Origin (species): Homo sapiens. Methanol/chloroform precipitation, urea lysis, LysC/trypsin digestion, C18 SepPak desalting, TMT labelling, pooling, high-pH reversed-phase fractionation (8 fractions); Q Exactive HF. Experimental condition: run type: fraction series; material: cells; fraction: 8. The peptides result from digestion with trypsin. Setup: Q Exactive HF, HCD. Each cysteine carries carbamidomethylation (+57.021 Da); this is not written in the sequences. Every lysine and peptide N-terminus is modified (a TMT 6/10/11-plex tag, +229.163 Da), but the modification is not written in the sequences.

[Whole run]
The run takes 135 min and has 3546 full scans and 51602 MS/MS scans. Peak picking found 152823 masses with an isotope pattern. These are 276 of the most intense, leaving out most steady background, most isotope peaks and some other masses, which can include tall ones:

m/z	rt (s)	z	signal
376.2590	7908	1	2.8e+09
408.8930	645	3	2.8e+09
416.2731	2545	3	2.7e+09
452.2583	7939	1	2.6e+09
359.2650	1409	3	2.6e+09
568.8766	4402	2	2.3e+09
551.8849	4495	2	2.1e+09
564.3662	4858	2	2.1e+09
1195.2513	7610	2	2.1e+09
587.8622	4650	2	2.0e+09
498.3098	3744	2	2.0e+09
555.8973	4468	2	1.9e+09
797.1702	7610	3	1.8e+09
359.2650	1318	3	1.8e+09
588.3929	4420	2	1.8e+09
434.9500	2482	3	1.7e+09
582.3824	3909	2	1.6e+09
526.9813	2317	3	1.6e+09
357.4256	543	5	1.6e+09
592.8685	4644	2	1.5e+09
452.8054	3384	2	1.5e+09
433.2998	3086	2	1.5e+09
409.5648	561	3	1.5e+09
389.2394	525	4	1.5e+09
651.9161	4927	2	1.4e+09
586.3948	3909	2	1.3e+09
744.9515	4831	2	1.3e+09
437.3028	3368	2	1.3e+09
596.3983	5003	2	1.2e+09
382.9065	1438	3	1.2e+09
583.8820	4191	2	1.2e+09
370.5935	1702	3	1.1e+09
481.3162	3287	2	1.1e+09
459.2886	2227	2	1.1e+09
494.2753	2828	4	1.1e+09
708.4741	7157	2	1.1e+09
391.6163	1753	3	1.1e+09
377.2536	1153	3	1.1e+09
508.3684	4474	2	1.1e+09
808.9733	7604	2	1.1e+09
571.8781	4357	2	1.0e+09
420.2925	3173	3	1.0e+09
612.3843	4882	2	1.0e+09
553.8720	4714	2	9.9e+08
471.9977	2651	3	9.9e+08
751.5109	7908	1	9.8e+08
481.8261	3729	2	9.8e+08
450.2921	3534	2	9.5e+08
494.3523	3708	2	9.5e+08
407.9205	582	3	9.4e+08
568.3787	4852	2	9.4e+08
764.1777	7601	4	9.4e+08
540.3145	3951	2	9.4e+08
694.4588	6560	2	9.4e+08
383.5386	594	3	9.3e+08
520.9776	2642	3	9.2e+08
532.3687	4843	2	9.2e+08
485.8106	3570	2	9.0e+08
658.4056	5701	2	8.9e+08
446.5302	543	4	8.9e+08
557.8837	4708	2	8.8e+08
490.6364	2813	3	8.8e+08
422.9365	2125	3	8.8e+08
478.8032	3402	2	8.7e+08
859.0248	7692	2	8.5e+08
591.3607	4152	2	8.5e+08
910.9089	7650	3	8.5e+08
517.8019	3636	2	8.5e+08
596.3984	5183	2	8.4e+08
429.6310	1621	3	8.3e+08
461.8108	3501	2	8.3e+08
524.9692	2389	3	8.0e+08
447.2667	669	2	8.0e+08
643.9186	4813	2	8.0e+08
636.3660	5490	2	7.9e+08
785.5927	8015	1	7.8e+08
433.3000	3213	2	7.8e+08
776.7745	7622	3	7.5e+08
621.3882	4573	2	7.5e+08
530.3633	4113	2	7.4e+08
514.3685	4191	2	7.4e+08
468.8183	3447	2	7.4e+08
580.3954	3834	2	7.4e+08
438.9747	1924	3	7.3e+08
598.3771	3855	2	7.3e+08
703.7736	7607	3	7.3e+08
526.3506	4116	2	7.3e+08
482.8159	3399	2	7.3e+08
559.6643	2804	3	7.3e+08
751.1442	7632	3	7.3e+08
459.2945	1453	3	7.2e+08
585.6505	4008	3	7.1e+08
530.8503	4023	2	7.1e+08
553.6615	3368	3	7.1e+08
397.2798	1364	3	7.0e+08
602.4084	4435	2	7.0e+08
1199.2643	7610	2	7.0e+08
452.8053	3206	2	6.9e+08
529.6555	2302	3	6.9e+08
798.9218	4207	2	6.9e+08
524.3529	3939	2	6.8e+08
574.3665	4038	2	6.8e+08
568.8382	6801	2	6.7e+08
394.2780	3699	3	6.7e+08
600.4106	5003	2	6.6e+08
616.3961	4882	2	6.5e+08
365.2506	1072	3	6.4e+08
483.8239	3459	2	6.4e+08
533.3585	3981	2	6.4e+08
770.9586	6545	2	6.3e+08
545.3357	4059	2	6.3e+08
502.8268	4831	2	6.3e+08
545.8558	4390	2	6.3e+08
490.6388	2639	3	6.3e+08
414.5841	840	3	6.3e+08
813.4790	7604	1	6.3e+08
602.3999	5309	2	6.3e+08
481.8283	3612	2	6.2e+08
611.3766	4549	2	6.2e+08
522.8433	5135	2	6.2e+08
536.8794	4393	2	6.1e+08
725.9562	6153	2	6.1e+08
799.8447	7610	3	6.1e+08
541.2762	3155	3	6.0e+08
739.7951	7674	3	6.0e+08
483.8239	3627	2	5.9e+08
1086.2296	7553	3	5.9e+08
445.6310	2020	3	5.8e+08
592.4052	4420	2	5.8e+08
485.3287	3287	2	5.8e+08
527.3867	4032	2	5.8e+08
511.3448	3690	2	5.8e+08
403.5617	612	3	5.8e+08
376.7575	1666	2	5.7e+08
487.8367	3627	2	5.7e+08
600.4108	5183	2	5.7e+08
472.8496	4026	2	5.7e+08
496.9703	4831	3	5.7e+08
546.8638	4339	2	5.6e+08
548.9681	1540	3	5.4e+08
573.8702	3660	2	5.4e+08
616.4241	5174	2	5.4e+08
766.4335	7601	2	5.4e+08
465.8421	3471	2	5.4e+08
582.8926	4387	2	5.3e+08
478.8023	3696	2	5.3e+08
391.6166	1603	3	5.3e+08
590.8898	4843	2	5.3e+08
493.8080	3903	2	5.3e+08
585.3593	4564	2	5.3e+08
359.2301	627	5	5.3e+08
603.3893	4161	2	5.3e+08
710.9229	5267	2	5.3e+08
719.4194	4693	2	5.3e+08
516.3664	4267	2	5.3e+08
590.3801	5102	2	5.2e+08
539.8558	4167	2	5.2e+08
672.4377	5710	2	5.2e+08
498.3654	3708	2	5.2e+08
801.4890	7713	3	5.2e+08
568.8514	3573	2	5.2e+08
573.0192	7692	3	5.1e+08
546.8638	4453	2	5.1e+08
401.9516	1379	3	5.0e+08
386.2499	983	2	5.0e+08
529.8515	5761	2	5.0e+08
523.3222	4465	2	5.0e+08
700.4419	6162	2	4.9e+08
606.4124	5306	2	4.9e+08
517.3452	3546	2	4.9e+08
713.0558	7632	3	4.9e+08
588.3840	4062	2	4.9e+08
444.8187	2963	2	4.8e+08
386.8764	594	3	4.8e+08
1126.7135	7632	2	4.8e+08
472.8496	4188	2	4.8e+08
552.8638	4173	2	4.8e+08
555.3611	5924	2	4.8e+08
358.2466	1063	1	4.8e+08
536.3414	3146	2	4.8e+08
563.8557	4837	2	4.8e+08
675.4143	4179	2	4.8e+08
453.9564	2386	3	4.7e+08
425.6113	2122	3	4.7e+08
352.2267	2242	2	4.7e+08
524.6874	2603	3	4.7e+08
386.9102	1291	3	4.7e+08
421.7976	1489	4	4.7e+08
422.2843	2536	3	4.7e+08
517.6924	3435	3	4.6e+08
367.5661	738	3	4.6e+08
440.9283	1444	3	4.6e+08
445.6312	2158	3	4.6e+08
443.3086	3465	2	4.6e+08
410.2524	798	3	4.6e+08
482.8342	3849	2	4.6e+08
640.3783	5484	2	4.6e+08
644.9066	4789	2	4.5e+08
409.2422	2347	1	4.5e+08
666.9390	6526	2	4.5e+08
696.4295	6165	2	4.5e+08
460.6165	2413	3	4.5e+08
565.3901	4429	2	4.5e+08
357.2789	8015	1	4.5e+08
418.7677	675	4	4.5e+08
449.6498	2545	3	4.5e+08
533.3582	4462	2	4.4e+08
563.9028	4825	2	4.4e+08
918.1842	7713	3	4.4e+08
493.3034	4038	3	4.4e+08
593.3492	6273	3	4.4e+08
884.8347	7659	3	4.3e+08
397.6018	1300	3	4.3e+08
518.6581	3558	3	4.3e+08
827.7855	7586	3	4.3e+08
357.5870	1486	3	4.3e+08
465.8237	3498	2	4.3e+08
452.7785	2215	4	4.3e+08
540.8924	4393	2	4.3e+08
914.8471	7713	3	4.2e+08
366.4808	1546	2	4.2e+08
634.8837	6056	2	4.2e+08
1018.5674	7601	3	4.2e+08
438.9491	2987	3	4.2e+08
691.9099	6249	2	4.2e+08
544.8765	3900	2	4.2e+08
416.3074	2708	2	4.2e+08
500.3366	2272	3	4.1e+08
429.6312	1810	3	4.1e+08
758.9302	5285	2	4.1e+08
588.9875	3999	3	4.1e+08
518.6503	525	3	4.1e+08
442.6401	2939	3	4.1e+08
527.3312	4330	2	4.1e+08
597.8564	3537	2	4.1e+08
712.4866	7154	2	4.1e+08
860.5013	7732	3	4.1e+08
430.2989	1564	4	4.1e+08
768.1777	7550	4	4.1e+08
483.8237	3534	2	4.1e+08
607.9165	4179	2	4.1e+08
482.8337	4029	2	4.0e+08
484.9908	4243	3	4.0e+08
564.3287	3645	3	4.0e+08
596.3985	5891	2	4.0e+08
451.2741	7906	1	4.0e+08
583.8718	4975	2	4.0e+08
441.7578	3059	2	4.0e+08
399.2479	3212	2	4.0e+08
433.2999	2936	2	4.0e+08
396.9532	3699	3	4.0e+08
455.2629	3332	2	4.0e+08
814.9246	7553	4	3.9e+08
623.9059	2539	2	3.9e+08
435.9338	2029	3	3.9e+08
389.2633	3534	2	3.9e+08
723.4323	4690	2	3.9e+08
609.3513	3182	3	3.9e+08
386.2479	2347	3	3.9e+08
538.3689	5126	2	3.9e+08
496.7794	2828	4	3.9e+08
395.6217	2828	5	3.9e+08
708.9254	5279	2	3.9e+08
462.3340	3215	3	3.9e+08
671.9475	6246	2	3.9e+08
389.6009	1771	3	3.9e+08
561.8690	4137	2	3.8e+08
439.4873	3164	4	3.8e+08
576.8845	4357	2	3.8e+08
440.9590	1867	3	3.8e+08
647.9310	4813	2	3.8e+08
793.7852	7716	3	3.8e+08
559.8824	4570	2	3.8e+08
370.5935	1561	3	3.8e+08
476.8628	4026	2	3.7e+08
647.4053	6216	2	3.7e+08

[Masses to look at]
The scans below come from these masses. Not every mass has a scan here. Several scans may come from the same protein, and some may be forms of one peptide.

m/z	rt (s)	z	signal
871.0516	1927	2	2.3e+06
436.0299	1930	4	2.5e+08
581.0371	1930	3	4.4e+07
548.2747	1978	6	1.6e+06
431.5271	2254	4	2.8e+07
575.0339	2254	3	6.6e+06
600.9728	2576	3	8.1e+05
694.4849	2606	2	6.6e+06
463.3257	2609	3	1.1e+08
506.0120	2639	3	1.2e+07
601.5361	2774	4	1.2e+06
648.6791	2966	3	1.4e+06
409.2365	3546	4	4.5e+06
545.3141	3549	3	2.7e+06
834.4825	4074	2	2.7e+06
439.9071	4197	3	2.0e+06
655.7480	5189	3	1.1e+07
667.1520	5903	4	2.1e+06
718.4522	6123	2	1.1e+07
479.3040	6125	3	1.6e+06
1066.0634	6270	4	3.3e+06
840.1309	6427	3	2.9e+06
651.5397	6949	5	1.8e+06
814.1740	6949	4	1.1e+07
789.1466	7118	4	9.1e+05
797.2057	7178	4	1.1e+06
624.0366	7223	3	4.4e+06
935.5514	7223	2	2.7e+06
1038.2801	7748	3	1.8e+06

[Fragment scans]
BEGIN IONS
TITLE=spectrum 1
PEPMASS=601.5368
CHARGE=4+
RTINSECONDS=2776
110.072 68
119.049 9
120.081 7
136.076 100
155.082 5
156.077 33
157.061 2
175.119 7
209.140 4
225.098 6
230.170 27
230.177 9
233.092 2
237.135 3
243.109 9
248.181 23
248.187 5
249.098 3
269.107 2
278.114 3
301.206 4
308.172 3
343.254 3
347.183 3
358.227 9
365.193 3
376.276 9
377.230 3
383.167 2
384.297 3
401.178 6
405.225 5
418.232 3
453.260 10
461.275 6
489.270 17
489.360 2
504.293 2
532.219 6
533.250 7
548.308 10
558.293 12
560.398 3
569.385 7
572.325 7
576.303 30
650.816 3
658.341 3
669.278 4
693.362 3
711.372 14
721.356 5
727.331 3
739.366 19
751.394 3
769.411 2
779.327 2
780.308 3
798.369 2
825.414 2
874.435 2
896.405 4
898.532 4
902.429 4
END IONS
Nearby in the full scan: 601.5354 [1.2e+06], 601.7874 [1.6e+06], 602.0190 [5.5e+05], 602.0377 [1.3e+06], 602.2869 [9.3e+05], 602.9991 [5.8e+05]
Interpretation: AGMSYYNSPGLHVQHMGTSH (confidence 99%)
Protein: Coiled-coil domain-containing protein 6 (CCDC6, Q16204)
What each peak is:
mz,ion
110.07,immonium H
136.08,immonium Y
155.08,internal PG
156.08,y(1)
209.14,internal HV-CO
225.10,y(2)-H2O
230.17,tag ion
237.14,internal HV
243.11,y(2)
269.11,internal HM
278.11,internal YN
301.21,b(1)
308.17,internal GLH
358.23,b(2)
365.19,internal HVQ
383.17,y(4)-H2O
401.18,y(4)
405.23,internal PGLH
461.28,a(3)
489.27,b(3)
504.29,internal PGLHV
532.22,y(5)
548.31,a(4)
558.29,b(4)-H2O
576.30,b(4)
650.82,y(12)²⁺
669.28,y(6)
711.37,a(5)
721.36,b(5)-H2O
739.37,b(5)
779.33,y(7)-H2O
780.31,y(7)-NH3
874.44,a(6)
896.41,y(8)
902.43,b(6)

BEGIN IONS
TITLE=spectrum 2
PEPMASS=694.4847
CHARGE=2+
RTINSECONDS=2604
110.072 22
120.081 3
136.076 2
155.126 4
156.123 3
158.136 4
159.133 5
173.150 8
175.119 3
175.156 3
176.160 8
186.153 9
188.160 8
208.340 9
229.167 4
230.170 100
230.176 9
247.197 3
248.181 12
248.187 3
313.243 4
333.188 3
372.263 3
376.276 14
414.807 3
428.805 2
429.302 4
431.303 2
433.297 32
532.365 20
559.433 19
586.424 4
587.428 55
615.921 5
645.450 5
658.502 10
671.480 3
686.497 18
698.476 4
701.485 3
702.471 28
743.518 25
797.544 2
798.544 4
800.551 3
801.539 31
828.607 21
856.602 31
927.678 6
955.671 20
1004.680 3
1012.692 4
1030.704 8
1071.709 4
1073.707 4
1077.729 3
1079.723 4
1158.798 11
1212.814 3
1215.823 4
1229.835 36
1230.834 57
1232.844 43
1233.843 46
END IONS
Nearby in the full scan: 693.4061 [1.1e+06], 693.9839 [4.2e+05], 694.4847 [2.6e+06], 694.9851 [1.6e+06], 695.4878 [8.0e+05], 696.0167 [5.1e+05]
Interpretation: KVGIVGK (confidence 99%)
Protein: Large ribosomal subunit protein eL43 (RPL37A, P61513)
What each peak is:
mz,ion
230.17,tag ion
376.28,y(1)
428.81,b(4)²⁺
433.30,y(2)
532.37,y(3)
559.43,a(1)
587.43,b(1)
645.45,y(4)
658.50,a(2)
686.50,b(2)
702.47,y(5)
743.52,b(3)
801.54,y(6)
828.61,a(4)
856.60,b(4)
927.68,a(5)
955.67,b(5)
1012.69,b(6)

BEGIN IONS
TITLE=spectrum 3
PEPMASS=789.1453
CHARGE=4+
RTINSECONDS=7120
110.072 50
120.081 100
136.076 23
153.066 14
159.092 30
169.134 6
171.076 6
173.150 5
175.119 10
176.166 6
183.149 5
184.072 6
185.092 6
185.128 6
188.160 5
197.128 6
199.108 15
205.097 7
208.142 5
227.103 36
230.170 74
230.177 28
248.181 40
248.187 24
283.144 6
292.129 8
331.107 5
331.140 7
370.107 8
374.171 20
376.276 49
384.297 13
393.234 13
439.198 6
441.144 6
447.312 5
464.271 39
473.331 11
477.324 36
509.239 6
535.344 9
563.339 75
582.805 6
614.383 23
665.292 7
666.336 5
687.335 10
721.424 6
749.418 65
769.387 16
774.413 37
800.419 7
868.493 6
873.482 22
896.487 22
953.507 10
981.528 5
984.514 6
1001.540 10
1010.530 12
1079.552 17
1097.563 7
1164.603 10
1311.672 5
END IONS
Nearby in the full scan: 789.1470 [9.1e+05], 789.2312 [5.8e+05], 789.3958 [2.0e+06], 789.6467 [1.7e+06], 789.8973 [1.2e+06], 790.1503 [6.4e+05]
Interpretation: YAVWFGGSM[+15.9949]LASTPEFYQVCHTK (confidence 99%)
Protein: Actin-related protein 3 (ACTR3, P61158)
What each peak is:
mz,ion
110.07,immonium H
120.08,immonium F
136.08,immonium Y
159.09,immonium W
185.13,internal LA
199.11,internal TP
205.10,internal FG
227.10,internal PE
230.17,tag ion
292.13,internal YQ
374.17,internal PEF
376.28,y(1)
393.23,b(1)
439.20,internal FYQ
464.27,b(2)
477.32,y(2)
535.34,a(3)
563.34,b(3)
582.81,y(7)²⁺
614.38,y(3)
665.29,internal PEFYQ
721.42,a(4)
749.42,b(4)
769.39,y(10)²⁺
774.41,y(4)
868.49,a(5)
873.48,y(5)
896.49,b(5)
953.51,b(6)
984.51,y(6)-NH3
1001.54,y(6)
1010.53,b(7)
1079.55,b(8)-H2O
1097.56,b(8)
1164.60,y(7)
1311.67,y(8)

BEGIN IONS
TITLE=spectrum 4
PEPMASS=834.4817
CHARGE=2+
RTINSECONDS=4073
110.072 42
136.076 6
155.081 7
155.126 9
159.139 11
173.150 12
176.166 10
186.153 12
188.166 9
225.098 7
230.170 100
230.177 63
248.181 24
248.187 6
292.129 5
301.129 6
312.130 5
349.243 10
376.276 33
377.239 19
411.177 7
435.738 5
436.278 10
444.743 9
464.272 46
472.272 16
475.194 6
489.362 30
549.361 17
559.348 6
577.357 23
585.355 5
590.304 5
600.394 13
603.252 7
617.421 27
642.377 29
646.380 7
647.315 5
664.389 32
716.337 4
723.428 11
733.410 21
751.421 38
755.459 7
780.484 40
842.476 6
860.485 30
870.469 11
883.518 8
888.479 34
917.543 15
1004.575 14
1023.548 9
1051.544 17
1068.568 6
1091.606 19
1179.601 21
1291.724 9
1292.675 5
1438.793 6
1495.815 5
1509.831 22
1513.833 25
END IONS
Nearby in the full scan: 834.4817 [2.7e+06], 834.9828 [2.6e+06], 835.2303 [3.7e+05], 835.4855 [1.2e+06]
Interpretation: unassigned

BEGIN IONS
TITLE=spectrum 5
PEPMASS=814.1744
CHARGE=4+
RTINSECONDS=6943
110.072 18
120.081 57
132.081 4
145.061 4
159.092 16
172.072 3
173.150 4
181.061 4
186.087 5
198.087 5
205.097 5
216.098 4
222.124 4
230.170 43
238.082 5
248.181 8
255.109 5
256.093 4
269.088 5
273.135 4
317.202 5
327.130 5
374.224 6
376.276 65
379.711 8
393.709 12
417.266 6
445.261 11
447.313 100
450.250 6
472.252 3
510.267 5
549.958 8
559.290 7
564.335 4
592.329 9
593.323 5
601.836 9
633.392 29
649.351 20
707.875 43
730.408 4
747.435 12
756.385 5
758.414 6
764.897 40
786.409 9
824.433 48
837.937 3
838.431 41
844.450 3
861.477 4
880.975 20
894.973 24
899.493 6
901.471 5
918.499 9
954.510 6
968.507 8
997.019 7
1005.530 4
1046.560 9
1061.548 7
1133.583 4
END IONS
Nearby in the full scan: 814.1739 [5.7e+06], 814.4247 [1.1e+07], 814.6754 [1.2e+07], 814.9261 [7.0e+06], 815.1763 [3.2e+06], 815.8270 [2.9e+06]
Interpretation: SGAFGHLFRPDNFIFGQSGAGNNWAK (confidence 99%)
Protein: Tubulin beta-3 chain (TUBB3, Q13509)
What each peak is:
mz,ion
110.07,immonium H
120.08,immonium F
145.06,internal SG
159.09,immonium W
172.07,internal GN
186.09,internal GQ
198.09,internal QS-H2O
205.10,internal FG
216.10,internal QS
230.17,tag ion
317.20,b(1)
327.13,internal PDN
374.22,b(2)
376.28,y(1)
393.71,b(6)²⁺
417.27,a(3)
445.26,b(3)
447.31,y(2)
450.25,b(7)²⁺
472.25,b(11)³⁺
510.27,b(12)³⁺
559.29,b(13)³⁺
564.34,a(4)
592.33,b(4)
593.32,b(9)-NH3²⁺
601.84,b(9)²⁺
633.39,y(3)
649.35,b(5)
707.88,b(11)²⁺
730.41,y(4)-NH3
747.44,y(4)
756.39,b(12)-NH3²⁺
758.41,a(6)
764.90,b(12)²⁺
786.41,b(6)
838.43,b(13)²⁺
844.45,y(5)-NH3
861.48,y(5)
894.97,b(14)²⁺
899.49,b(7)
901.47,y(6)-NH3
918.50,y(6)
968.51,b(15)²⁺
997.02,b(16)²⁺
1046.56,b(8)
1133.58,y(9)

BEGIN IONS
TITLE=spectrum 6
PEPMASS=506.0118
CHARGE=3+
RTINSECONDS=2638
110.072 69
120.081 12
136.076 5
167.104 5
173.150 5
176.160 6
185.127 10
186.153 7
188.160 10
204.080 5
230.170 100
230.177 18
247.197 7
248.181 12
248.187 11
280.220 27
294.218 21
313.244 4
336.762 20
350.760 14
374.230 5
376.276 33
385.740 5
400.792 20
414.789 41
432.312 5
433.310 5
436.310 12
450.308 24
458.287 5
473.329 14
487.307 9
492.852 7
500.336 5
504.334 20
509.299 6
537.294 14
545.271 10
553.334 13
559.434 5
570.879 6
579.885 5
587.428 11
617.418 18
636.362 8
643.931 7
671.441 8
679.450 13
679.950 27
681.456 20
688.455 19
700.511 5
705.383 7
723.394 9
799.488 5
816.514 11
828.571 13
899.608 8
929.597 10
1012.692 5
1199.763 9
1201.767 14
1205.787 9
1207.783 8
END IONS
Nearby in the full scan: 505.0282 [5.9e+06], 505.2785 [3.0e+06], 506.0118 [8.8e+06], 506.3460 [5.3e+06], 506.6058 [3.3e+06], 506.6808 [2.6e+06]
Interpretation: KIQALQK (confidence 50%); else KLQALQK (confidence 50%)
The I/L forms fit the peaks equally well.
Protein: Coiled-coil domain-containing protein 6 (CCDC6, Q16204) (or a close relative)
What each peak is under the best match:
mz,ion
230.17,tag ion
294.22,b(1)²⁺
350.76,b(2)²⁺
376.28,y(1)
414.79,b(3)²⁺
450.31,b(4)²⁺
487.31,y(2)-NH3
500.34,precursor-NH3³⁺
504.33,y(2)
559.43,a(1)
570.88,b(6)²⁺
587.43,b(1)
617.42,y(3)
688.46,y(4)
700.51,b(2)
799.49,y(5)-NH3
816.51,y(5)
828.57,b(3)
899.61,b(4)
929.60,y(6)
1012.69,b(5)

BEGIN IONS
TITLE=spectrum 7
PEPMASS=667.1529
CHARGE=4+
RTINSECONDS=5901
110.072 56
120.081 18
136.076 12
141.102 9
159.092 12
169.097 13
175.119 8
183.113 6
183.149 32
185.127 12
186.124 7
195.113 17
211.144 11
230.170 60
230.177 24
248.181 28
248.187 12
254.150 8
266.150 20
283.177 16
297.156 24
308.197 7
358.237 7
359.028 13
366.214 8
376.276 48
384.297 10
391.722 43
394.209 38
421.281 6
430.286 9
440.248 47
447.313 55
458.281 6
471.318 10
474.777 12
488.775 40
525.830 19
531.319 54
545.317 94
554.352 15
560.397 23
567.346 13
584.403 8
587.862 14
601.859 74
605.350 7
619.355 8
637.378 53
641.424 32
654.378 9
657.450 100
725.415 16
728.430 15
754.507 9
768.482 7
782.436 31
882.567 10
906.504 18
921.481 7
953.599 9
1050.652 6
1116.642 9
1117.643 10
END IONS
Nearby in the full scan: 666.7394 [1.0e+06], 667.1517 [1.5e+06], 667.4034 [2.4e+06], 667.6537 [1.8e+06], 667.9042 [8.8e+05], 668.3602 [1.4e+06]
Interpretation: SLHSAGPPLLAVTAAPPAQPLAK (confidence 99%)
Protein: Bromodomain-containing protein 2 (BRD2, P25440)
What each peak is:
mz,ion
110.07,immonium H
141.10,internal AP-CO
169.10,internal AP
183.15,internal PL-CO
185.13,internal LA
195.11,internal PP
211.14,internal PL
230.17,tag ion
266.15,internal APP
297.16,internal PAQ
308.20,internal PPL
376.28,y(1)
391.72,b(6)²⁺
394.21,internal PPAQ
421.28,internal PPLL
430.29,b(2)
440.25,b(7)²⁺
447.31,y(2)
488.78,b(8)²⁺
525.83,y(8)²⁺
545.32,b(9)²⁺
560.40,y(3)
567.35,b(3)
601.86,b(10)²⁺
637.38,b(11)²⁺
654.38,b(4)
657.45,y(4)
725.42,b(5)
728.43,b(13)-H2O²⁺
768.48,y(5)-NH3
782.44,b(6)
953.60,y(7)
1050.65,y(8)

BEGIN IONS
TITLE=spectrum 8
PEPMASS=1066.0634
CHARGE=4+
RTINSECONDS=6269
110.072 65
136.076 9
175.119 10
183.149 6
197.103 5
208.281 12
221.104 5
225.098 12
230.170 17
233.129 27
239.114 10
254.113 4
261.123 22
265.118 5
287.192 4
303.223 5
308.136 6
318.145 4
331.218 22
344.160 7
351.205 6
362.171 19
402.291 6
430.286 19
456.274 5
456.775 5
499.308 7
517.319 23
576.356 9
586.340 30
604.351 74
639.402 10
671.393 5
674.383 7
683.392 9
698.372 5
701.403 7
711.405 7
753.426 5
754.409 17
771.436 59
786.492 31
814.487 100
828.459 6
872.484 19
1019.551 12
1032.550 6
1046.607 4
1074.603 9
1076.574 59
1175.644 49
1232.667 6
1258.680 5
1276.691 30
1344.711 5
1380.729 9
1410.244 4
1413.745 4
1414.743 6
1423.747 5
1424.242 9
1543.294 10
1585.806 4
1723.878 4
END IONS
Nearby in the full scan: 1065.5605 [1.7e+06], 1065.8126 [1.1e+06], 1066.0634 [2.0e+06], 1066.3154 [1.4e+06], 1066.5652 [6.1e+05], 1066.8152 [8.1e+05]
Interpretation: TVSSPIPYTPSPSSSRPISPGLSYASHTVGFTPPTSLTR via the M+2 peak (confidence 90%)
Protein: Coiled-coil domain-containing protein 6 (CCDC6, Q16204)
What each peak is:
mz,ion
110.07,immonium H
136.08,immonium Y
175.12,y(1)
197.10,internal SH-CO
221.10,internal HT-H2O
225.10,internal SH
230.17,tag ion
233.13,internal PY-CO
239.11,internal HT
261.12,internal PY
265.12,internal YT
303.22,a(1)
331.22,b(1)
344.16,internal PYT-H2O
362.17,internal PYT
402.29,a(2)
430.29,b(2)
499.31,b(3)-H2O
517.32,b(3)
576.36,a(4)
586.34,b(4)-H2O
604.35,b(4)
674.38,y(6)
683.39,b(5)-H2O
698.37,y(13)-H2O²⁺
701.40,b(5)
753.43,y(7)-H2O
754.41,y(7)-NH3
771.44,y(7)
786.49,a(6)
814.49,b(6)
872.48,y(8)
1019.55,y(9)
1046.61,a(8)
1074.60,b(8)
1076.57,y(10)
1175.64,b(9)
1258.68,y(12)-H2O
1276.69,y(12)
1344.71,b(24)²⁺
1413.75,y(13)
1414.74,b(26)-H2O²⁺
1423.75,b(26)²⁺
1424.24,b(26)²⁺ isotope

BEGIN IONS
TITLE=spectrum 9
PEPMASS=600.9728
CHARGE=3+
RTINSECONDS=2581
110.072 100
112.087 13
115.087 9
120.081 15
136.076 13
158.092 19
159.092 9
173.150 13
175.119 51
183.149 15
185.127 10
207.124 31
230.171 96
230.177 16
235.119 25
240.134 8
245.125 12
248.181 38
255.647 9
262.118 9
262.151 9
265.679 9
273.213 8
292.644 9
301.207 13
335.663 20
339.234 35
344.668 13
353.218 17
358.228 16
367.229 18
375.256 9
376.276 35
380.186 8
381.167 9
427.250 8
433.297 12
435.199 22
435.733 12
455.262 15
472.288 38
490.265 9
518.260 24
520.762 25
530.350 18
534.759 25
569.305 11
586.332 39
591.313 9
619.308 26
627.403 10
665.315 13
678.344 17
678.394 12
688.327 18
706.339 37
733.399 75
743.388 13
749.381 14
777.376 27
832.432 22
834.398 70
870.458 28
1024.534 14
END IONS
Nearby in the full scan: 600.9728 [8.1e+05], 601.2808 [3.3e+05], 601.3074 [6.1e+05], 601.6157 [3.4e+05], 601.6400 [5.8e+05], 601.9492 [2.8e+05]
Interpretation: AGCTSAGPHFNPLSR (confidence 99%)
Protein: Superoxide dismutase [Cu-Zn] (SOD1, P00441)
What each peak is:
mz,ion
110.07,immonium H
112.09,immonium R-NH3
120.08,immonium F
158.09,y(1)-NH3
175.12,y(1)
207.12,internal PH-CO
230.17,tag ion
235.12,internal PH
245.13,y(2)-NH3
262.12,internal FN
262.15,y(2)
273.21,a(1)
301.21,b(1)
358.23,b(2)
435.73,y(7)²⁺
455.26,y(4)-NH3
472.29,y(4)
490.27,a(3)
518.26,b(3)
534.76,b(9)²⁺
569.31,y(5)-NH3
586.33,y(5)
591.31,a(4)
619.31,b(4)
665.32,b(11)²⁺
678.34,a(5)
688.33,b(5)-H2O
706.34,b(5)
733.40,y(6)
749.38,a(6)
777.38,b(6)
834.40,b(7)
870.46,y(7)
1024.53,y(9)

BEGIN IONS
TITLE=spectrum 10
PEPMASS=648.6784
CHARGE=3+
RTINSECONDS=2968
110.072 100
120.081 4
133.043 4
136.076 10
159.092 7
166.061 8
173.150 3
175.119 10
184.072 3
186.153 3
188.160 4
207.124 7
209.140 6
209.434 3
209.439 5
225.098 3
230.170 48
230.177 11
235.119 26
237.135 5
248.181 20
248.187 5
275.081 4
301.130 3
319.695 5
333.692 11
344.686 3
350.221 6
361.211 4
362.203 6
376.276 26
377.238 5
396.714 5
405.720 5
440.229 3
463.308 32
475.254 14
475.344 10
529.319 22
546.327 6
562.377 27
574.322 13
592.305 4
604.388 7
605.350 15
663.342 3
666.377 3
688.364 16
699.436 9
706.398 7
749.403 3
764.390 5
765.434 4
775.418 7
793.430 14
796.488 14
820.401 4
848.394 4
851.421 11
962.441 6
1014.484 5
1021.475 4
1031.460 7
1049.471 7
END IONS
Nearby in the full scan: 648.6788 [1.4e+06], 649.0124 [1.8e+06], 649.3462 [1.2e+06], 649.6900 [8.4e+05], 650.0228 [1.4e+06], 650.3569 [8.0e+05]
Interpretation: MNVNCNSVPHVSK (confidence 99%)
Protein: Outer kinetochore KNL1 complex subunit KNL1 (KNL1, Q8NG31)
What each peak is:
mz,ion
110.07,immonium H
133.04,immonium C(cam)
207.12,internal PH-CO
209.14,internal HV-CO
230.17,tag ion
235.12,internal PH
237.14,internal HV
275.08,internal NC
350.22,y(4)²⁺
361.21,b(1)
376.28,y(1)
463.31,y(2)
475.25,b(2)
546.33,a(3)
562.38,y(3)
574.32,b(3)
688.36,b(4)
699.44,y(4)
796.49,y(5)
820.40,a(5)
848.39,b(5)
962.44,b(6)
1021.48,a(7)
1031.46,b(7)-H2O
1049.47,b(7)
Likely also present: FLDTSHYSTAGSSSVR/3 at m/z 648.66, with y(1) 175.12, y(6) 592.31, b(3) 605.35, y(7) 663.34, b(4) 706.40, y(8) 764.39, b(5) 793.43, y(9) 851.42, y(10) 1014.48

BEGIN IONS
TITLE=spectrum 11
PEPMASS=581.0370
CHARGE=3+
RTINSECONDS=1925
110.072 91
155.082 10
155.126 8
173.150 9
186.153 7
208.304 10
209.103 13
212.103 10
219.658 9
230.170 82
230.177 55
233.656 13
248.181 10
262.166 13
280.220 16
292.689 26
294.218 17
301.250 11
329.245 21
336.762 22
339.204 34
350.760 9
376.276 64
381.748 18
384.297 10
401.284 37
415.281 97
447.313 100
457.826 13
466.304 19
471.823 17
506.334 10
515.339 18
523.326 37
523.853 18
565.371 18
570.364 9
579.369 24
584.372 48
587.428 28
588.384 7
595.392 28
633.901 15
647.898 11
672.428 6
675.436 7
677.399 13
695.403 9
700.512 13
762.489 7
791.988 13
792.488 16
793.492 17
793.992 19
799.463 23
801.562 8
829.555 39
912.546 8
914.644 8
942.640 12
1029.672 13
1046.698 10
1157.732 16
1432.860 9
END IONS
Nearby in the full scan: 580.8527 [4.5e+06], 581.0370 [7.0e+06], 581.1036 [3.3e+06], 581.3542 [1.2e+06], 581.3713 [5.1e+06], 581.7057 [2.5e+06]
Interpretation: KIEISQHAK (confidence 99%)
Protein: Large ribosomal subunit protein eL43 (RPL37A, P61513)
What each peak is:
mz,ion
110.07,immonium H
209.10,internal HA
230.17,tag ion
292.69,y(3)²⁺
294.22,b(1)²⁺
350.76,b(2)²⁺
376.28,y(1)
415.28,b(3)²⁺
447.31,y(2)
471.82,b(4)²⁺
506.33,b(5)-H2O²⁺
515.34,b(5)²⁺
570.36,b(6)-H2O²⁺
579.37,b(6)²⁺
584.37,y(3)
587.43,b(1)
647.90,b(7)²⁺
695.40,y(4)-NH3
700.51,b(2)
799.46,y(5)
801.56,a(3)
829.56,b(3)
912.55,y(6)
914.64,a(4)
942.64,b(4)
1029.67,b(5)
1157.73,b(6)

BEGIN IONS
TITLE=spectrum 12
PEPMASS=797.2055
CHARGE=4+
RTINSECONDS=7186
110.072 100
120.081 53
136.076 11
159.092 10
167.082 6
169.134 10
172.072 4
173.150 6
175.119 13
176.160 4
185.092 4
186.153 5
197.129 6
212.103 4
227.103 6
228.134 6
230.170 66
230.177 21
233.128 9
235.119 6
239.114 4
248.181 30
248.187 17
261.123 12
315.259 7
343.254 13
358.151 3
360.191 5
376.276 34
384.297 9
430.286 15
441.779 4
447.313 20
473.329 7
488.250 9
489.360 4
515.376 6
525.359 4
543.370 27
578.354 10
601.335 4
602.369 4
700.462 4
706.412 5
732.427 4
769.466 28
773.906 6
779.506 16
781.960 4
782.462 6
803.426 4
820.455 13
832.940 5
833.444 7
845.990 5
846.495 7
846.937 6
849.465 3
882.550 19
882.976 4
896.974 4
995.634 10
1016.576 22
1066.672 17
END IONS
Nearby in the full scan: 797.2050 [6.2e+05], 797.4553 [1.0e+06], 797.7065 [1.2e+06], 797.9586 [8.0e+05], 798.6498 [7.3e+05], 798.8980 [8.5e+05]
Interpretation: ISIPELLAHPYVQIQTHPVNQMAK (confidence 99%)
Protein: Dual specificity protein kinase TTK (TTK, P33981)
What each peak is:
mz,ion
110.07,immonium H
136.08,immonium Y
169.13,internal PV-CO
197.13,internal PV
227.10,internal PE
228.13,internal VQ
230.17,tag ion
233.13,internal PY-CO
235.12,internal HP
239.11,internal TH
261.12,internal PY
315.26,a(1)
343.25,b(1)
360.19,internal PYV
376.28,y(1)
430.29,b(2)
447.31,y(2)
488.25,internal PYVQ
515.38,a(3)
525.36,b(3)-H2O
543.37,b(3)
578.35,y(3)
601.34,internal PYVQI
602.37,b(9)²⁺
706.41,y(4)
732.43,b(11)²⁺
769.47,b(5)
781.96,b(12)²⁺
782.46,b(12)²⁺ isotope
803.43,y(5)-NH3
820.46,y(5)
845.99,b(13)²⁺
846.50,b(13)²⁺ isotope
849.47,y(20)³⁺
882.55,b(6)
995.63,b(7)
1016.58,y(7)
1066.67,b(8)

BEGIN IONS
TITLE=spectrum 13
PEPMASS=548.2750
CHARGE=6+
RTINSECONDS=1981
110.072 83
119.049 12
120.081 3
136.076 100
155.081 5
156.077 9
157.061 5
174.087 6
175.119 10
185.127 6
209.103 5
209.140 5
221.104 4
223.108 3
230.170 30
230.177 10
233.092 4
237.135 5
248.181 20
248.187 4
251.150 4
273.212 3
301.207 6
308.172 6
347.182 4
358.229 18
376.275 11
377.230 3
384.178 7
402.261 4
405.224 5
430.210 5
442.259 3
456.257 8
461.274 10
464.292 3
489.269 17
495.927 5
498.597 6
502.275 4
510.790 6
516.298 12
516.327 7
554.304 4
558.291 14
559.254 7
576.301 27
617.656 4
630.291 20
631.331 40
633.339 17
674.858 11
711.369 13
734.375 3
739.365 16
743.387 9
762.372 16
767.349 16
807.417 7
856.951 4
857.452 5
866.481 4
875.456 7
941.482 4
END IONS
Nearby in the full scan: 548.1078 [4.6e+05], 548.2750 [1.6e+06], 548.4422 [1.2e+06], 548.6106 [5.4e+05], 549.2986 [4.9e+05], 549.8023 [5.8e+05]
Interpretation: AGMSYYNSPGLHVQHM[+15.9949]GTSHGITRPSPR via the M+1 peak (confidence 65%); else AGMSYYNSP[+15.9949]GLHVQHMGTSHGITRPSPR via the M+1 peak (confidence 25%)
The peaks do not settle the modification site.
Protein: Coiled-coil domain-containing protein 6 (CCDC6, Q16204)
What each peak is under the best match:
mz,ion
110.07,immonium H
136.08,immonium Y
155.08,internal PG
175.12,y(1)
209.14,internal HV-CO
230.17,tag ion
237.14,internal HV
251.15,internal LH
273.21,a(1)
301.21,b(1)
308.17,internal GLH
358.23,b(2)
405.22,internal PGLH
442.26,y(8)²⁺
456.26,y(4)
461.27,a(3)
489.27,b(3)
502.28,y(9)-NH3²⁺
510.79,y(9)²⁺
554.30,y(10)²⁺
558.29,b(4)-H2O
576.30,b(4)
633.34,y(12)²⁺
711.37,a(5)
739.37,b(5)
866.48,y(8)-NH3

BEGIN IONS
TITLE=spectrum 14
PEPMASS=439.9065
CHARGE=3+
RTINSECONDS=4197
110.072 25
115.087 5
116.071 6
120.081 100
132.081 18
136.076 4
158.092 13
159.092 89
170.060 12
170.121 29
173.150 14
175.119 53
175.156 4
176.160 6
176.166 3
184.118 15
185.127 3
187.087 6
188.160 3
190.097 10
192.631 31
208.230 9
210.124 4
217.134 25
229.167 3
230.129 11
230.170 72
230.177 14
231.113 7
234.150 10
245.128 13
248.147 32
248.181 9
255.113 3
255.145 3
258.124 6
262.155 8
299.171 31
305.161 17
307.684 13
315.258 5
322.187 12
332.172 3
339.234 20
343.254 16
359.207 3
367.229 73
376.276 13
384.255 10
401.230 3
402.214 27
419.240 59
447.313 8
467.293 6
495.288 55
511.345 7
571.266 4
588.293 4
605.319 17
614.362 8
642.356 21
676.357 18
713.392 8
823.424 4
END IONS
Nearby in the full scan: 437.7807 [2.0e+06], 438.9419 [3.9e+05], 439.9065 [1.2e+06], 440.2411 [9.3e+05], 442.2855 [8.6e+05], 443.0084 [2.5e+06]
Interpretation: HQFAWPFR (confidence 99%)
Protein: Bromodomain-containing protein 2 (BRD2, P25440)
What each peak is:
mz,ion
110.07,immonium H
120.08,immonium F
158.09,y(1)-NH3
159.09,immonium W
175.12,y(1)
184.12,b(1)²⁺
210.12,y(3)²⁺
217.13,internal PF-CO
230.13,internal AW-CO
230.17,tag ion
245.13,internal PF
248.15,b(2)²⁺
258.12,internal AW
305.16,y(2)-NH3
322.19,y(2)
339.23,a(1)
367.23,b(1)
401.23,y(3)-H2O
402.21,y(3)-NH3
419.24,y(3)
467.29,a(2)
495.29,b(2)
588.29,y(4)-NH3
605.32,y(4)
614.36,a(3)
642.36,b(3)
676.36,y(5)
713.39,b(4)
823.42,y(6)

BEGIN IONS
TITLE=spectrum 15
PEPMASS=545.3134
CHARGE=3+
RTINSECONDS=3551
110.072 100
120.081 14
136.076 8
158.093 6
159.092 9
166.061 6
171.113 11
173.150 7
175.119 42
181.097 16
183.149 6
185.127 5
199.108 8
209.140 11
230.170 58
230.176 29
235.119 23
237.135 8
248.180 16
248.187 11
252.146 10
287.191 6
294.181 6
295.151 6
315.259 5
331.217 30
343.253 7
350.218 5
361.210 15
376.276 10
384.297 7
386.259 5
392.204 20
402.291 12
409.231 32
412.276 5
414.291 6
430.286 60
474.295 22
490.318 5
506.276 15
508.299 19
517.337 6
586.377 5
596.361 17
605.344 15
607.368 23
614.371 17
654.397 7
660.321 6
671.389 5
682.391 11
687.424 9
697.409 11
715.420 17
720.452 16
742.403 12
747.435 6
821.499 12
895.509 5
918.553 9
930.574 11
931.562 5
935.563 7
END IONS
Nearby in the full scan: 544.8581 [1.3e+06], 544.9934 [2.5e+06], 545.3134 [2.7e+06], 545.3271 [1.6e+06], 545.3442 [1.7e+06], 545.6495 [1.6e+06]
Interpretation: MLAHPLHVISMR (confidence 99%)
Protein: Mitochondrial carrier homolog 1 (MTCH1, Q9NZJ7)
What each peak is:
mz,ion
110.07,immonium H
158.09,y(1)-NH3
175.12,y(1)
230.17,tag ion
350.22,internal LHV
361.21,b(1)
474.30,b(2)
506.28,y(4)
517.34,a(3)
605.34,y(5)
654.40,a(4)
682.39,b(4)
742.40,y(6)
Likely also present: TVPSTPTLVVPHR/3 at m/z 544.99, with y(3) 409.23, b(2) 430.29, y(4) 508.30, y(5) 607.37, b(4) 614.37, b(5) 715.42, y(6) 720.45, y(7) 821.50, y(8) 918.55

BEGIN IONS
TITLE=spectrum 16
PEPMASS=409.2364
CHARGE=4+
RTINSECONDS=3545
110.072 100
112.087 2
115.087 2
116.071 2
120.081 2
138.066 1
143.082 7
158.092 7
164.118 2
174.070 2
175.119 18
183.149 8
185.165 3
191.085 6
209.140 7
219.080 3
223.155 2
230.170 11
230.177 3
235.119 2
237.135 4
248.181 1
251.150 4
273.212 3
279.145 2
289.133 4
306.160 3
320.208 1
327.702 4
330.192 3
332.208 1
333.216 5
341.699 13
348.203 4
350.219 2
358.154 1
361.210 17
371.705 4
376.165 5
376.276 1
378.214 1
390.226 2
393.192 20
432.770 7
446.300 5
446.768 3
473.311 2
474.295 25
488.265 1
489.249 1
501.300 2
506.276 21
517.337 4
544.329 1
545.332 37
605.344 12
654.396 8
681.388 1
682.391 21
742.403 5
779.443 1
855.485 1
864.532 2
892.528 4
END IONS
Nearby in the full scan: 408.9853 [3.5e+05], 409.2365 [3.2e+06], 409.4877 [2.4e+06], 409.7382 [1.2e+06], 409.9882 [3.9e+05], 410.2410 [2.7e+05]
The same neutral mass as scan 15, in a different charge state and at about the same time. Recurring here: that scan's b(1), b(2), b(4), y(1), y(4), y(5) and y(6).
Interpretation: MLAHPLHVISMR (confidence 99%)
Protein: Mitochondrial carrier homolog 1 (MTCH1, Q9NZJ7)
What each peak is:
mz,ion
110.07,immonium H
112.09,immonium R-NH3
158.09,y(1)-NH3
175.12,y(1)
191.09,internal SM-CO
209.14,internal HV-CO
219.08,internal SM
223.16,internal LH-CO
230.17,tag ion
235.12,internal HP
237.14,internal HV
251.15,internal LH
289.13,y(2)-NH3
306.16,y(2)
333.22,a(1)
341.70,b(4)²⁺
348.20,internal HPL
350.22,internal LHV
361.21,b(1)
371.71,y(6)²⁺
376.17,y(3)-NH3
390.23,b(5)²⁺
393.19,y(3)
446.30,a(2)
446.77,b(6)²⁺
474.30,b(2)
488.27,y(4)-H2O
489.25,y(4)-NH3
506.28,y(4)
517.34,a(3)
545.33,b(3)
605.34,y(5)
654.40,a(4)
682.39,b(4)
742.40,y(6)
779.44,b(5)
855.49,y(7)
864.53,a(6)
892.53,b(6)

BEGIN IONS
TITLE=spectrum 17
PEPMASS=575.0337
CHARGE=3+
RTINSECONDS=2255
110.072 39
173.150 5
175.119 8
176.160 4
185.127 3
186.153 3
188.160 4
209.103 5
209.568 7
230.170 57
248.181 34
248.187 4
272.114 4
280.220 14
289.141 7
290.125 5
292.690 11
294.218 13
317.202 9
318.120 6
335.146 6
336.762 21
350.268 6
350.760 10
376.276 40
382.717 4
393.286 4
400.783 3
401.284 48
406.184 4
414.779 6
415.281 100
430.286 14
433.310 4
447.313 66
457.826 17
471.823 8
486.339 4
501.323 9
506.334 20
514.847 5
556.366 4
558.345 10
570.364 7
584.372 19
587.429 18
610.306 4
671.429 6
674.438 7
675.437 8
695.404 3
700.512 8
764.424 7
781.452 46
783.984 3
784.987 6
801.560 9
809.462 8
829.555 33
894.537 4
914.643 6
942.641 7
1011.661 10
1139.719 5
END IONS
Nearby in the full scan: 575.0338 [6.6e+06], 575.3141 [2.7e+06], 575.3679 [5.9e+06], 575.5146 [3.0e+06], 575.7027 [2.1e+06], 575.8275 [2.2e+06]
Compared with scan 11, the neutral mass is about 18.01 Da lighter. Shared peaks include scan 11's b(3), b(3)²⁺, b(4), b(4)²⁺, y(1), y(2), y(3) and y(3)²⁺. Shifted by that mass, divided by the ion's charge: scan 11's b(5) to 1011.66, b(5)²⁺ to 506.33, b(6) to 1139.72, b(6)²⁺ to 570.36, y(5) to 781.45.
Interpretation: KIEIS[-18.0106]QHAK (confidence 90%)
Protein: Large ribosomal subunit protein eL43 (RPL37A, P61513)
What each peak is:
mz,ion
110.07,immonium H
209.10,internal HA
230.17,tag ion
292.69,y(3)²⁺
294.22,b(1)²⁺
335.15,internal S[-18.0106]QH
350.76,b(2)²⁺
376.28,y(1)
382.72,y(5)-NH3²⁺
406.18,internal S[-18.0106]QHA
415.28,b(3)²⁺
430.29,y(2)-NH3
447.31,y(2)
471.82,b(4)²⁺
506.33,b(5)²⁺
570.36,b(6)²⁺
584.37,y(3)
587.43,b(1)
695.40,y(4)-NH3
700.51,b(2)
764.42,y(5)-NH3
781.45,y(5)
801.56,a(3)
829.56,b(3)
894.54,y(6)
914.64,a(4)
942.64,b(4)
1011.66,b(5)
1139.72,b(6)

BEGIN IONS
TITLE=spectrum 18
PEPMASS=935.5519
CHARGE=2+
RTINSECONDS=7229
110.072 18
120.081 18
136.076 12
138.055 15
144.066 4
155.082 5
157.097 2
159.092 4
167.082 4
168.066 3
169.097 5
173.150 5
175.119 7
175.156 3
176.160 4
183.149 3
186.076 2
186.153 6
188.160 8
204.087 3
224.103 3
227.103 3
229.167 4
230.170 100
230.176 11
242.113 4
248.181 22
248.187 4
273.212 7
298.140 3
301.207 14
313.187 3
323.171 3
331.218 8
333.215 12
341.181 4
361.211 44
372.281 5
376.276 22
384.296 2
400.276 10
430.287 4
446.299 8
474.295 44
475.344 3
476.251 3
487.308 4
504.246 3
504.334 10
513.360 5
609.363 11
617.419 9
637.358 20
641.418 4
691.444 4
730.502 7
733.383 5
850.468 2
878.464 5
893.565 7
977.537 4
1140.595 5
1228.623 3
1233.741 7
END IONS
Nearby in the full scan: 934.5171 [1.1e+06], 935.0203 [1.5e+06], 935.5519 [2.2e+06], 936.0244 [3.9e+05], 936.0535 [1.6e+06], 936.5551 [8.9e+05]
Interpretation: MLYPGSVYLLQK (confidence 99%)
Protein: Phosphatidylserine lipase ABHD16A (ABHD16A, O95870)
What each peak is:
mz,ion
136.08,immonium Y
224.10,internal PGS-H2O
230.17,tag ion
242.11,internal PGS
333.22,a(1)
341.18,internal PGSV
361.21,b(1)
376.28,y(1)
446.30,a(2)
474.30,b(2)
487.31,y(2)-NH3
504.25,internal PGSVY
504.33,y(2)
609.36,a(3)
617.42,y(3)
637.36,b(3)
730.50,y(4)
850.47,a(6)
878.46,b(6)
893.57,y(5)
977.54,b(7)
1140.60,b(8)
1233.74,y(9)

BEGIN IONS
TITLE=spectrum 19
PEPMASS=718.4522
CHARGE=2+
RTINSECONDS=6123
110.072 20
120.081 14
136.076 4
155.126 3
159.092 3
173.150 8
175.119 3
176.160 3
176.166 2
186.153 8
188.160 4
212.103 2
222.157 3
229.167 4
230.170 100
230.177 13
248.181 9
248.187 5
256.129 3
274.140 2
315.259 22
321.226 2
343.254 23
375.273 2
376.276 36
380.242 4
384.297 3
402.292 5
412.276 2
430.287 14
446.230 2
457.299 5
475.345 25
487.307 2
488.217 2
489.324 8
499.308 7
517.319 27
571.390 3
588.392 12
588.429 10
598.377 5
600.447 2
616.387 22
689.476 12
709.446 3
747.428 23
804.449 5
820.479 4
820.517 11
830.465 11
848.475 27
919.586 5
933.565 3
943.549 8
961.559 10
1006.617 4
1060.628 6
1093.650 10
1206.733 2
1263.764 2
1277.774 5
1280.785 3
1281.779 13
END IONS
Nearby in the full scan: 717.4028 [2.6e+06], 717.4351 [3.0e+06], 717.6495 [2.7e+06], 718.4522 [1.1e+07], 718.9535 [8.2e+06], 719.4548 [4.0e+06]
Interpretation: LSSVMTIVK (confidence 99%)
Protein: rRNA methyltransferase 3, mitochondrial (MRM3, Q9HC36)
What each peak is:
mz,ion
230.17,tag ion
256.13,internal SSV-H2O
274.14,internal SSV
315.26,a(1)
343.25,b(1)
376.28,y(1)
402.29,a(2)
412.28,b(2)-H2O
430.29,b(2)
475.35,y(2)
489.32,a(3)
499.31,b(3)-H2O
517.32,b(3)
588.39,a(4)
588.43,y(3)
598.38,b(4)-H2O
616.39,b(4)
689.48,y(4)
709.45,precursor-H2O²⁺
747.43,b(5)
820.48,a(6)
820.52,y(5)
830.47,b(6)-H2O
848.48,b(6)
919.59,y(6)
933.57,a(7)
943.55,b(7)-H2O
961.56,b(7)
1006.62,y(7)
1060.63,b(8)
1093.65,y(8)

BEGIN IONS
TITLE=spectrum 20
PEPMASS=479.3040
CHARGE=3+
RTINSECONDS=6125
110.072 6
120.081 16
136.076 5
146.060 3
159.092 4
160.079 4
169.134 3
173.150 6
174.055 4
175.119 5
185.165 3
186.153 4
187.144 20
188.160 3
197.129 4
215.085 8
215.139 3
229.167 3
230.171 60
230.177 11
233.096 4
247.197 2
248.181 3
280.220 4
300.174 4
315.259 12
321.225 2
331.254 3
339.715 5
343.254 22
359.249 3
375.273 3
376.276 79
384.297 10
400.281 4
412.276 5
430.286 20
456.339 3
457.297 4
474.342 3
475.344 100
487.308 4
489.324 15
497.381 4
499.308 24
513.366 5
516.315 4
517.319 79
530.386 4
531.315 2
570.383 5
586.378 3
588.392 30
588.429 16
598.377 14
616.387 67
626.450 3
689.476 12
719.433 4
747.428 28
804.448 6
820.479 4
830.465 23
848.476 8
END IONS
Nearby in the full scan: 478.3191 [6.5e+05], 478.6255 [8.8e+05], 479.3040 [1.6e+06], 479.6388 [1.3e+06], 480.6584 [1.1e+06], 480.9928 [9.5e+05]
Same neutral mass as scan 19, in a different charge state and at about the same time. Shared peaks include scan 19's b(3), b(4), b(5), b(6), y(1), y(2), y(3) and y(4).
Interpretation: LSSVMTIVK (confidence 99%)
Protein: rRNA methyltransferase 3, mitochondrial (MRM3, Q9HC36)
What each peak is:
mz,ion
187.14,internal TI-CO
197.13,internal TI-H2O
215.09,internal MT-H2O
215.14,internal TI
230.17,tag ion
233.10,internal MT
315.26,a(1)
343.25,b(1)
359.25,y(1)-NH3
376.28,y(1)
412.28,b(2)-H2O
430.29,b(2)
475.34,y(2)
489.32,a(3)
499.31,b(3)-H2O
517.32,b(3)
588.39,a(4)
588.43,y(3)
598.38,b(4)-H2O
616.39,b(4)
689.48,y(4)
719.43,a(5)
747.43,b(5)
820.48,a(6)
830.47,b(6)-H2O
848.48,b(6)

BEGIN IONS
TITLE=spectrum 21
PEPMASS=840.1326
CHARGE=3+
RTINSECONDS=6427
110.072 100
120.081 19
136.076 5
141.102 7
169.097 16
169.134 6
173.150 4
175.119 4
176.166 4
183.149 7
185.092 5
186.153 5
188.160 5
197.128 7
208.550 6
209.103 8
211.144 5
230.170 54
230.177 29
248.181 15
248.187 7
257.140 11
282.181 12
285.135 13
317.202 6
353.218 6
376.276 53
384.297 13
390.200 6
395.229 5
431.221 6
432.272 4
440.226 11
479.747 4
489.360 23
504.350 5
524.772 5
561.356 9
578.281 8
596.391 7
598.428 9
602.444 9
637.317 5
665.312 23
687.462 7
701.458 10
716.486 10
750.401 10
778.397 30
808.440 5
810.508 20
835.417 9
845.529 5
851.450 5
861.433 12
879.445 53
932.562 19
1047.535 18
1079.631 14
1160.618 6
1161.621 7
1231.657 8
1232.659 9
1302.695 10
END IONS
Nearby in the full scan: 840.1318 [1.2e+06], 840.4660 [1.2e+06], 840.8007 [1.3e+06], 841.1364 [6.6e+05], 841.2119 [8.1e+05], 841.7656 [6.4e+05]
Interpretation: STCSLTPALAAHFSENLIK (confidence 99%)
Protein: WW domain-containing adapter protein with coiled-coil (WAC, Q9BTA9)
What each peak is:
mz,ion
110.07,immonium H
120.08,immonium F
141.10,internal PA-CO
169.10,internal PA
209.10,internal AH
230.17,tag ion
257.14,internal HF-CO
282.18,internal PAL
285.14,internal HF
317.20,b(1)
353.22,internal PALA
376.28,y(1)
489.36,y(2)
578.28,b(3)
602.44,y(3)
637.32,a(4)
665.31,b(4)
716.49,y(4)
750.40,a(5)
778.40,b(5)
845.53,y(5)
851.45,a(6)
861.43,b(6)-H2O
879.45,b(6)
932.56,y(6)
1047.54,b(8)
1079.63,y(7)
1160.62,b(9)
1161.62,b(9) isotope
1231.66,b(10)
1232.66,b(10) isotope
1302.70,b(11)

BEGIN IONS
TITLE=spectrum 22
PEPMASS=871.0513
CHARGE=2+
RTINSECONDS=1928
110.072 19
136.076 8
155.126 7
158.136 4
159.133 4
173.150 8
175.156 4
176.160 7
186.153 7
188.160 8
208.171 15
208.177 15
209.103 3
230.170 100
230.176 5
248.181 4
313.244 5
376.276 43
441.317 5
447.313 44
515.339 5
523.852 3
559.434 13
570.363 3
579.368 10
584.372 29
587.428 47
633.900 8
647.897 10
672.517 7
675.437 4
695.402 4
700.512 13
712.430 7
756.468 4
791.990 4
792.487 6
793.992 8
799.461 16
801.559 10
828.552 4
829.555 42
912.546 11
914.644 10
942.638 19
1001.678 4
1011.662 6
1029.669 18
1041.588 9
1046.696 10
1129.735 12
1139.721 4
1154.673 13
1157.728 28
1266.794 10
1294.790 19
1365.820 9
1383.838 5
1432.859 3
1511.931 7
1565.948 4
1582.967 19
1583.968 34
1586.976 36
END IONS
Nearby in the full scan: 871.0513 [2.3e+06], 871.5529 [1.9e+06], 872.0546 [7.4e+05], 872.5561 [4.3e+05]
The same neutral mass as scan 11, at another charge and at about the same time. Shared peaks include that scan's b(6), b(6)²⁺, b(7)²⁺, y(1), y(2), y(3), y(5) and y(6).
Interpretation: KIEISQHAK (confidence 99%)
Protein: Large ribosomal subunit protein eL43 (RPL37A, P61513)
What each peak is:
mz,ion
110.07,immonium H
209.10,internal HA
230.17,tag ion
376.28,y(1)
447.31,y(2)
515.34,b(5)²⁺
559.43,a(1)
570.36,b(6)-H2O²⁺
579.37,b(6)²⁺
584.37,y(3)
587.43,b(1)
647.90,b(7)²⁺
672.52,a(2)
695.40,y(4)-NH3
700.51,b(2)
712.43,y(4)
799.46,y(5)
801.56,a(3)
829.56,b(3)
912.55,y(6)
914.64,a(4)
942.64,b(4)
1001.68,a(5)
1011.66,b(5)-H2O
1029.67,b(5)
1041.59,y(7)
1129.74,a(6)
1139.72,b(6)-H2O
1154.67,y(8)
1157.73,b(6)
1266.79,a(7)
1294.79,b(7)
1365.82,b(8)

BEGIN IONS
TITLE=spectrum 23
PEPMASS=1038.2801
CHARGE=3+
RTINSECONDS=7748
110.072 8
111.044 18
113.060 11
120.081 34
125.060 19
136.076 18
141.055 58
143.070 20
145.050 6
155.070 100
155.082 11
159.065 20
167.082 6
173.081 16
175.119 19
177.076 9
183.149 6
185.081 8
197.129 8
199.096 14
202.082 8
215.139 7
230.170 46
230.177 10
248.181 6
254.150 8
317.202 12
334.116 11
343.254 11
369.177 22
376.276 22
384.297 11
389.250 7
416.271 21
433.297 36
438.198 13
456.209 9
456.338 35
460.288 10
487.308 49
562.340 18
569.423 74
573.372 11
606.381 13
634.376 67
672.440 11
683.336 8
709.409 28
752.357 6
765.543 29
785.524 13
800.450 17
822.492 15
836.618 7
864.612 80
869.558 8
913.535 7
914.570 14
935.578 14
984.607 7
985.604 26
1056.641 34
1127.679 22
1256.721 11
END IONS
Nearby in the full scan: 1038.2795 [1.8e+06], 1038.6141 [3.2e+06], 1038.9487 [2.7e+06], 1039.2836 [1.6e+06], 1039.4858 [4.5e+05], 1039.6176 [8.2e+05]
Interpretation: LLIPVVPGVDSLNSAMAASILLFEGK (confidence 90%)
Protein: rRNA methyltransferase 3, mitochondrial (MRM3, Q9HC36)
What each peak is:
mz,ion
120.08,immonium F
230.17,tag ion
254.15,internal VPG
343.25,b(1)
369.18,internal PGVD
376.28,y(1)
416.27,y(2)-NH3
433.30,y(2)
456.21,internal PGVDS
456.34,b(2)
562.34,y(3)
569.42,b(3)
709.41,y(4)
765.54,b(5)
822.49,y(5)
836.62,a(6)
864.61,b(6)
935.58,y(6)

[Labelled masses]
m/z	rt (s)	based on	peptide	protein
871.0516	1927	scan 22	KIEISQHAK	RPL37A
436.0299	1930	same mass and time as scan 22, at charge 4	KIEISQHAK	RPL37A
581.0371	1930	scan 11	KIEISQHAK	RPL37A
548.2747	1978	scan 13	AGMSYYNSPGLHVQHM[+15.9949]GTSHGITRPSPR via the M+1 peak (site uncertain)	CCDC6
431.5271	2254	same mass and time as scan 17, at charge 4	KIEIS[-18.0106]QHAK	RPL37A
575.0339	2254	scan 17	KIEIS[-18.0106]QHAK	RPL37A
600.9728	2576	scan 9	AGCTSAGPHFNPLSR	SOD1
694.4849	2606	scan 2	KVGIVGK	RPL37A
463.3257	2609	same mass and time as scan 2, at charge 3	KVGIVGK	RPL37A
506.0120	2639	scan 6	KIQALQK (I or L uncertain)	CCDC6 (or a close relative)
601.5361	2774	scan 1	AGMSYYNSPGLHVQHMGTSH	CCDC6
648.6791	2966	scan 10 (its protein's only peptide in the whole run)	MNVNCNSVPHVSK	KNL1 (rests on one peptide)
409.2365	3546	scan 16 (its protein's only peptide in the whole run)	MLAHPLHVISMR	MTCH1 (rests on one peptide)
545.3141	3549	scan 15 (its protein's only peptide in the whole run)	MLAHPLHVISMR	MTCH1 (rests on one peptide)
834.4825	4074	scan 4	unassigned	-
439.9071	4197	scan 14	HQFAWPFR	BRD2
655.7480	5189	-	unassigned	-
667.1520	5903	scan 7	SLHSAGPPLLAVTAAPPAQPLAK	BRD2
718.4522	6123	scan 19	LSSVMTIVK	MRM3
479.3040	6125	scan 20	LSSVMTIVK	MRM3
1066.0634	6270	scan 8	TVSSPIPYTPSPSSSRPISPGLSYASHTVGFTPPTSLTR via the M+2 peak	CCDC6
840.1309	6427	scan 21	STCSLTPALAAHFSENLIK	WAC
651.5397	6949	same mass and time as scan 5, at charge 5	SGAFGHLFRPDNFIFGQSGAGNNWAK	TUBB3
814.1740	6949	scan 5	SGAFGHLFRPDNFIFGQSGAGNNWAK	TUBB3
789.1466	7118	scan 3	YAVWFGGSM[+15.9949]LASTPEFYQVCHTK	ACTR3
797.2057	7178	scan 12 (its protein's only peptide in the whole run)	ISIPELLAHPYVQIQTHPVNQMAK	TTK (rests on one peptide)
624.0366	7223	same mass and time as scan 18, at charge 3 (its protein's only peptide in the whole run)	MLYPGSVYLLQK	ABHD16A (rests on one peptide)
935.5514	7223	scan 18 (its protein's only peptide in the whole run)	MLYPGSVYLLQK	ABHD16A (rests on one peptide)
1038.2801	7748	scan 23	LLIPVVPGVDSLNSAMAASILLFEGK	MRM3

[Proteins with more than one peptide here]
- Scans 1, 6, 8 and 13: 4 peptides of Coiled-coil domain-containing protein 6 (CCDC6, Q16204). These scans cover residues 119-125 and 349-415 of its 474 residues. 1 of the peptides could also come from a close relative.
- Scans 2, 11, 17 and 22: 2 peptides of Large ribosomal subunit protein eL43 (RPL37A, P61513). These scans cover residues 7-13 and 28-36 of its 92 residues.
- Scans 7 and 14: 2 peptides of Bromodomain-containing protein 2 (BRD2, P25440). These scans cover residues 93-100 and 253-275 of its 801 residues.
- Scans 19, 20 and 23: 2 peptides of rRNA methyltransferase 3, mitochondrial (MRM3, Q9HC36). These scans cover residues 104-112 and 378-403 of its 420 residues.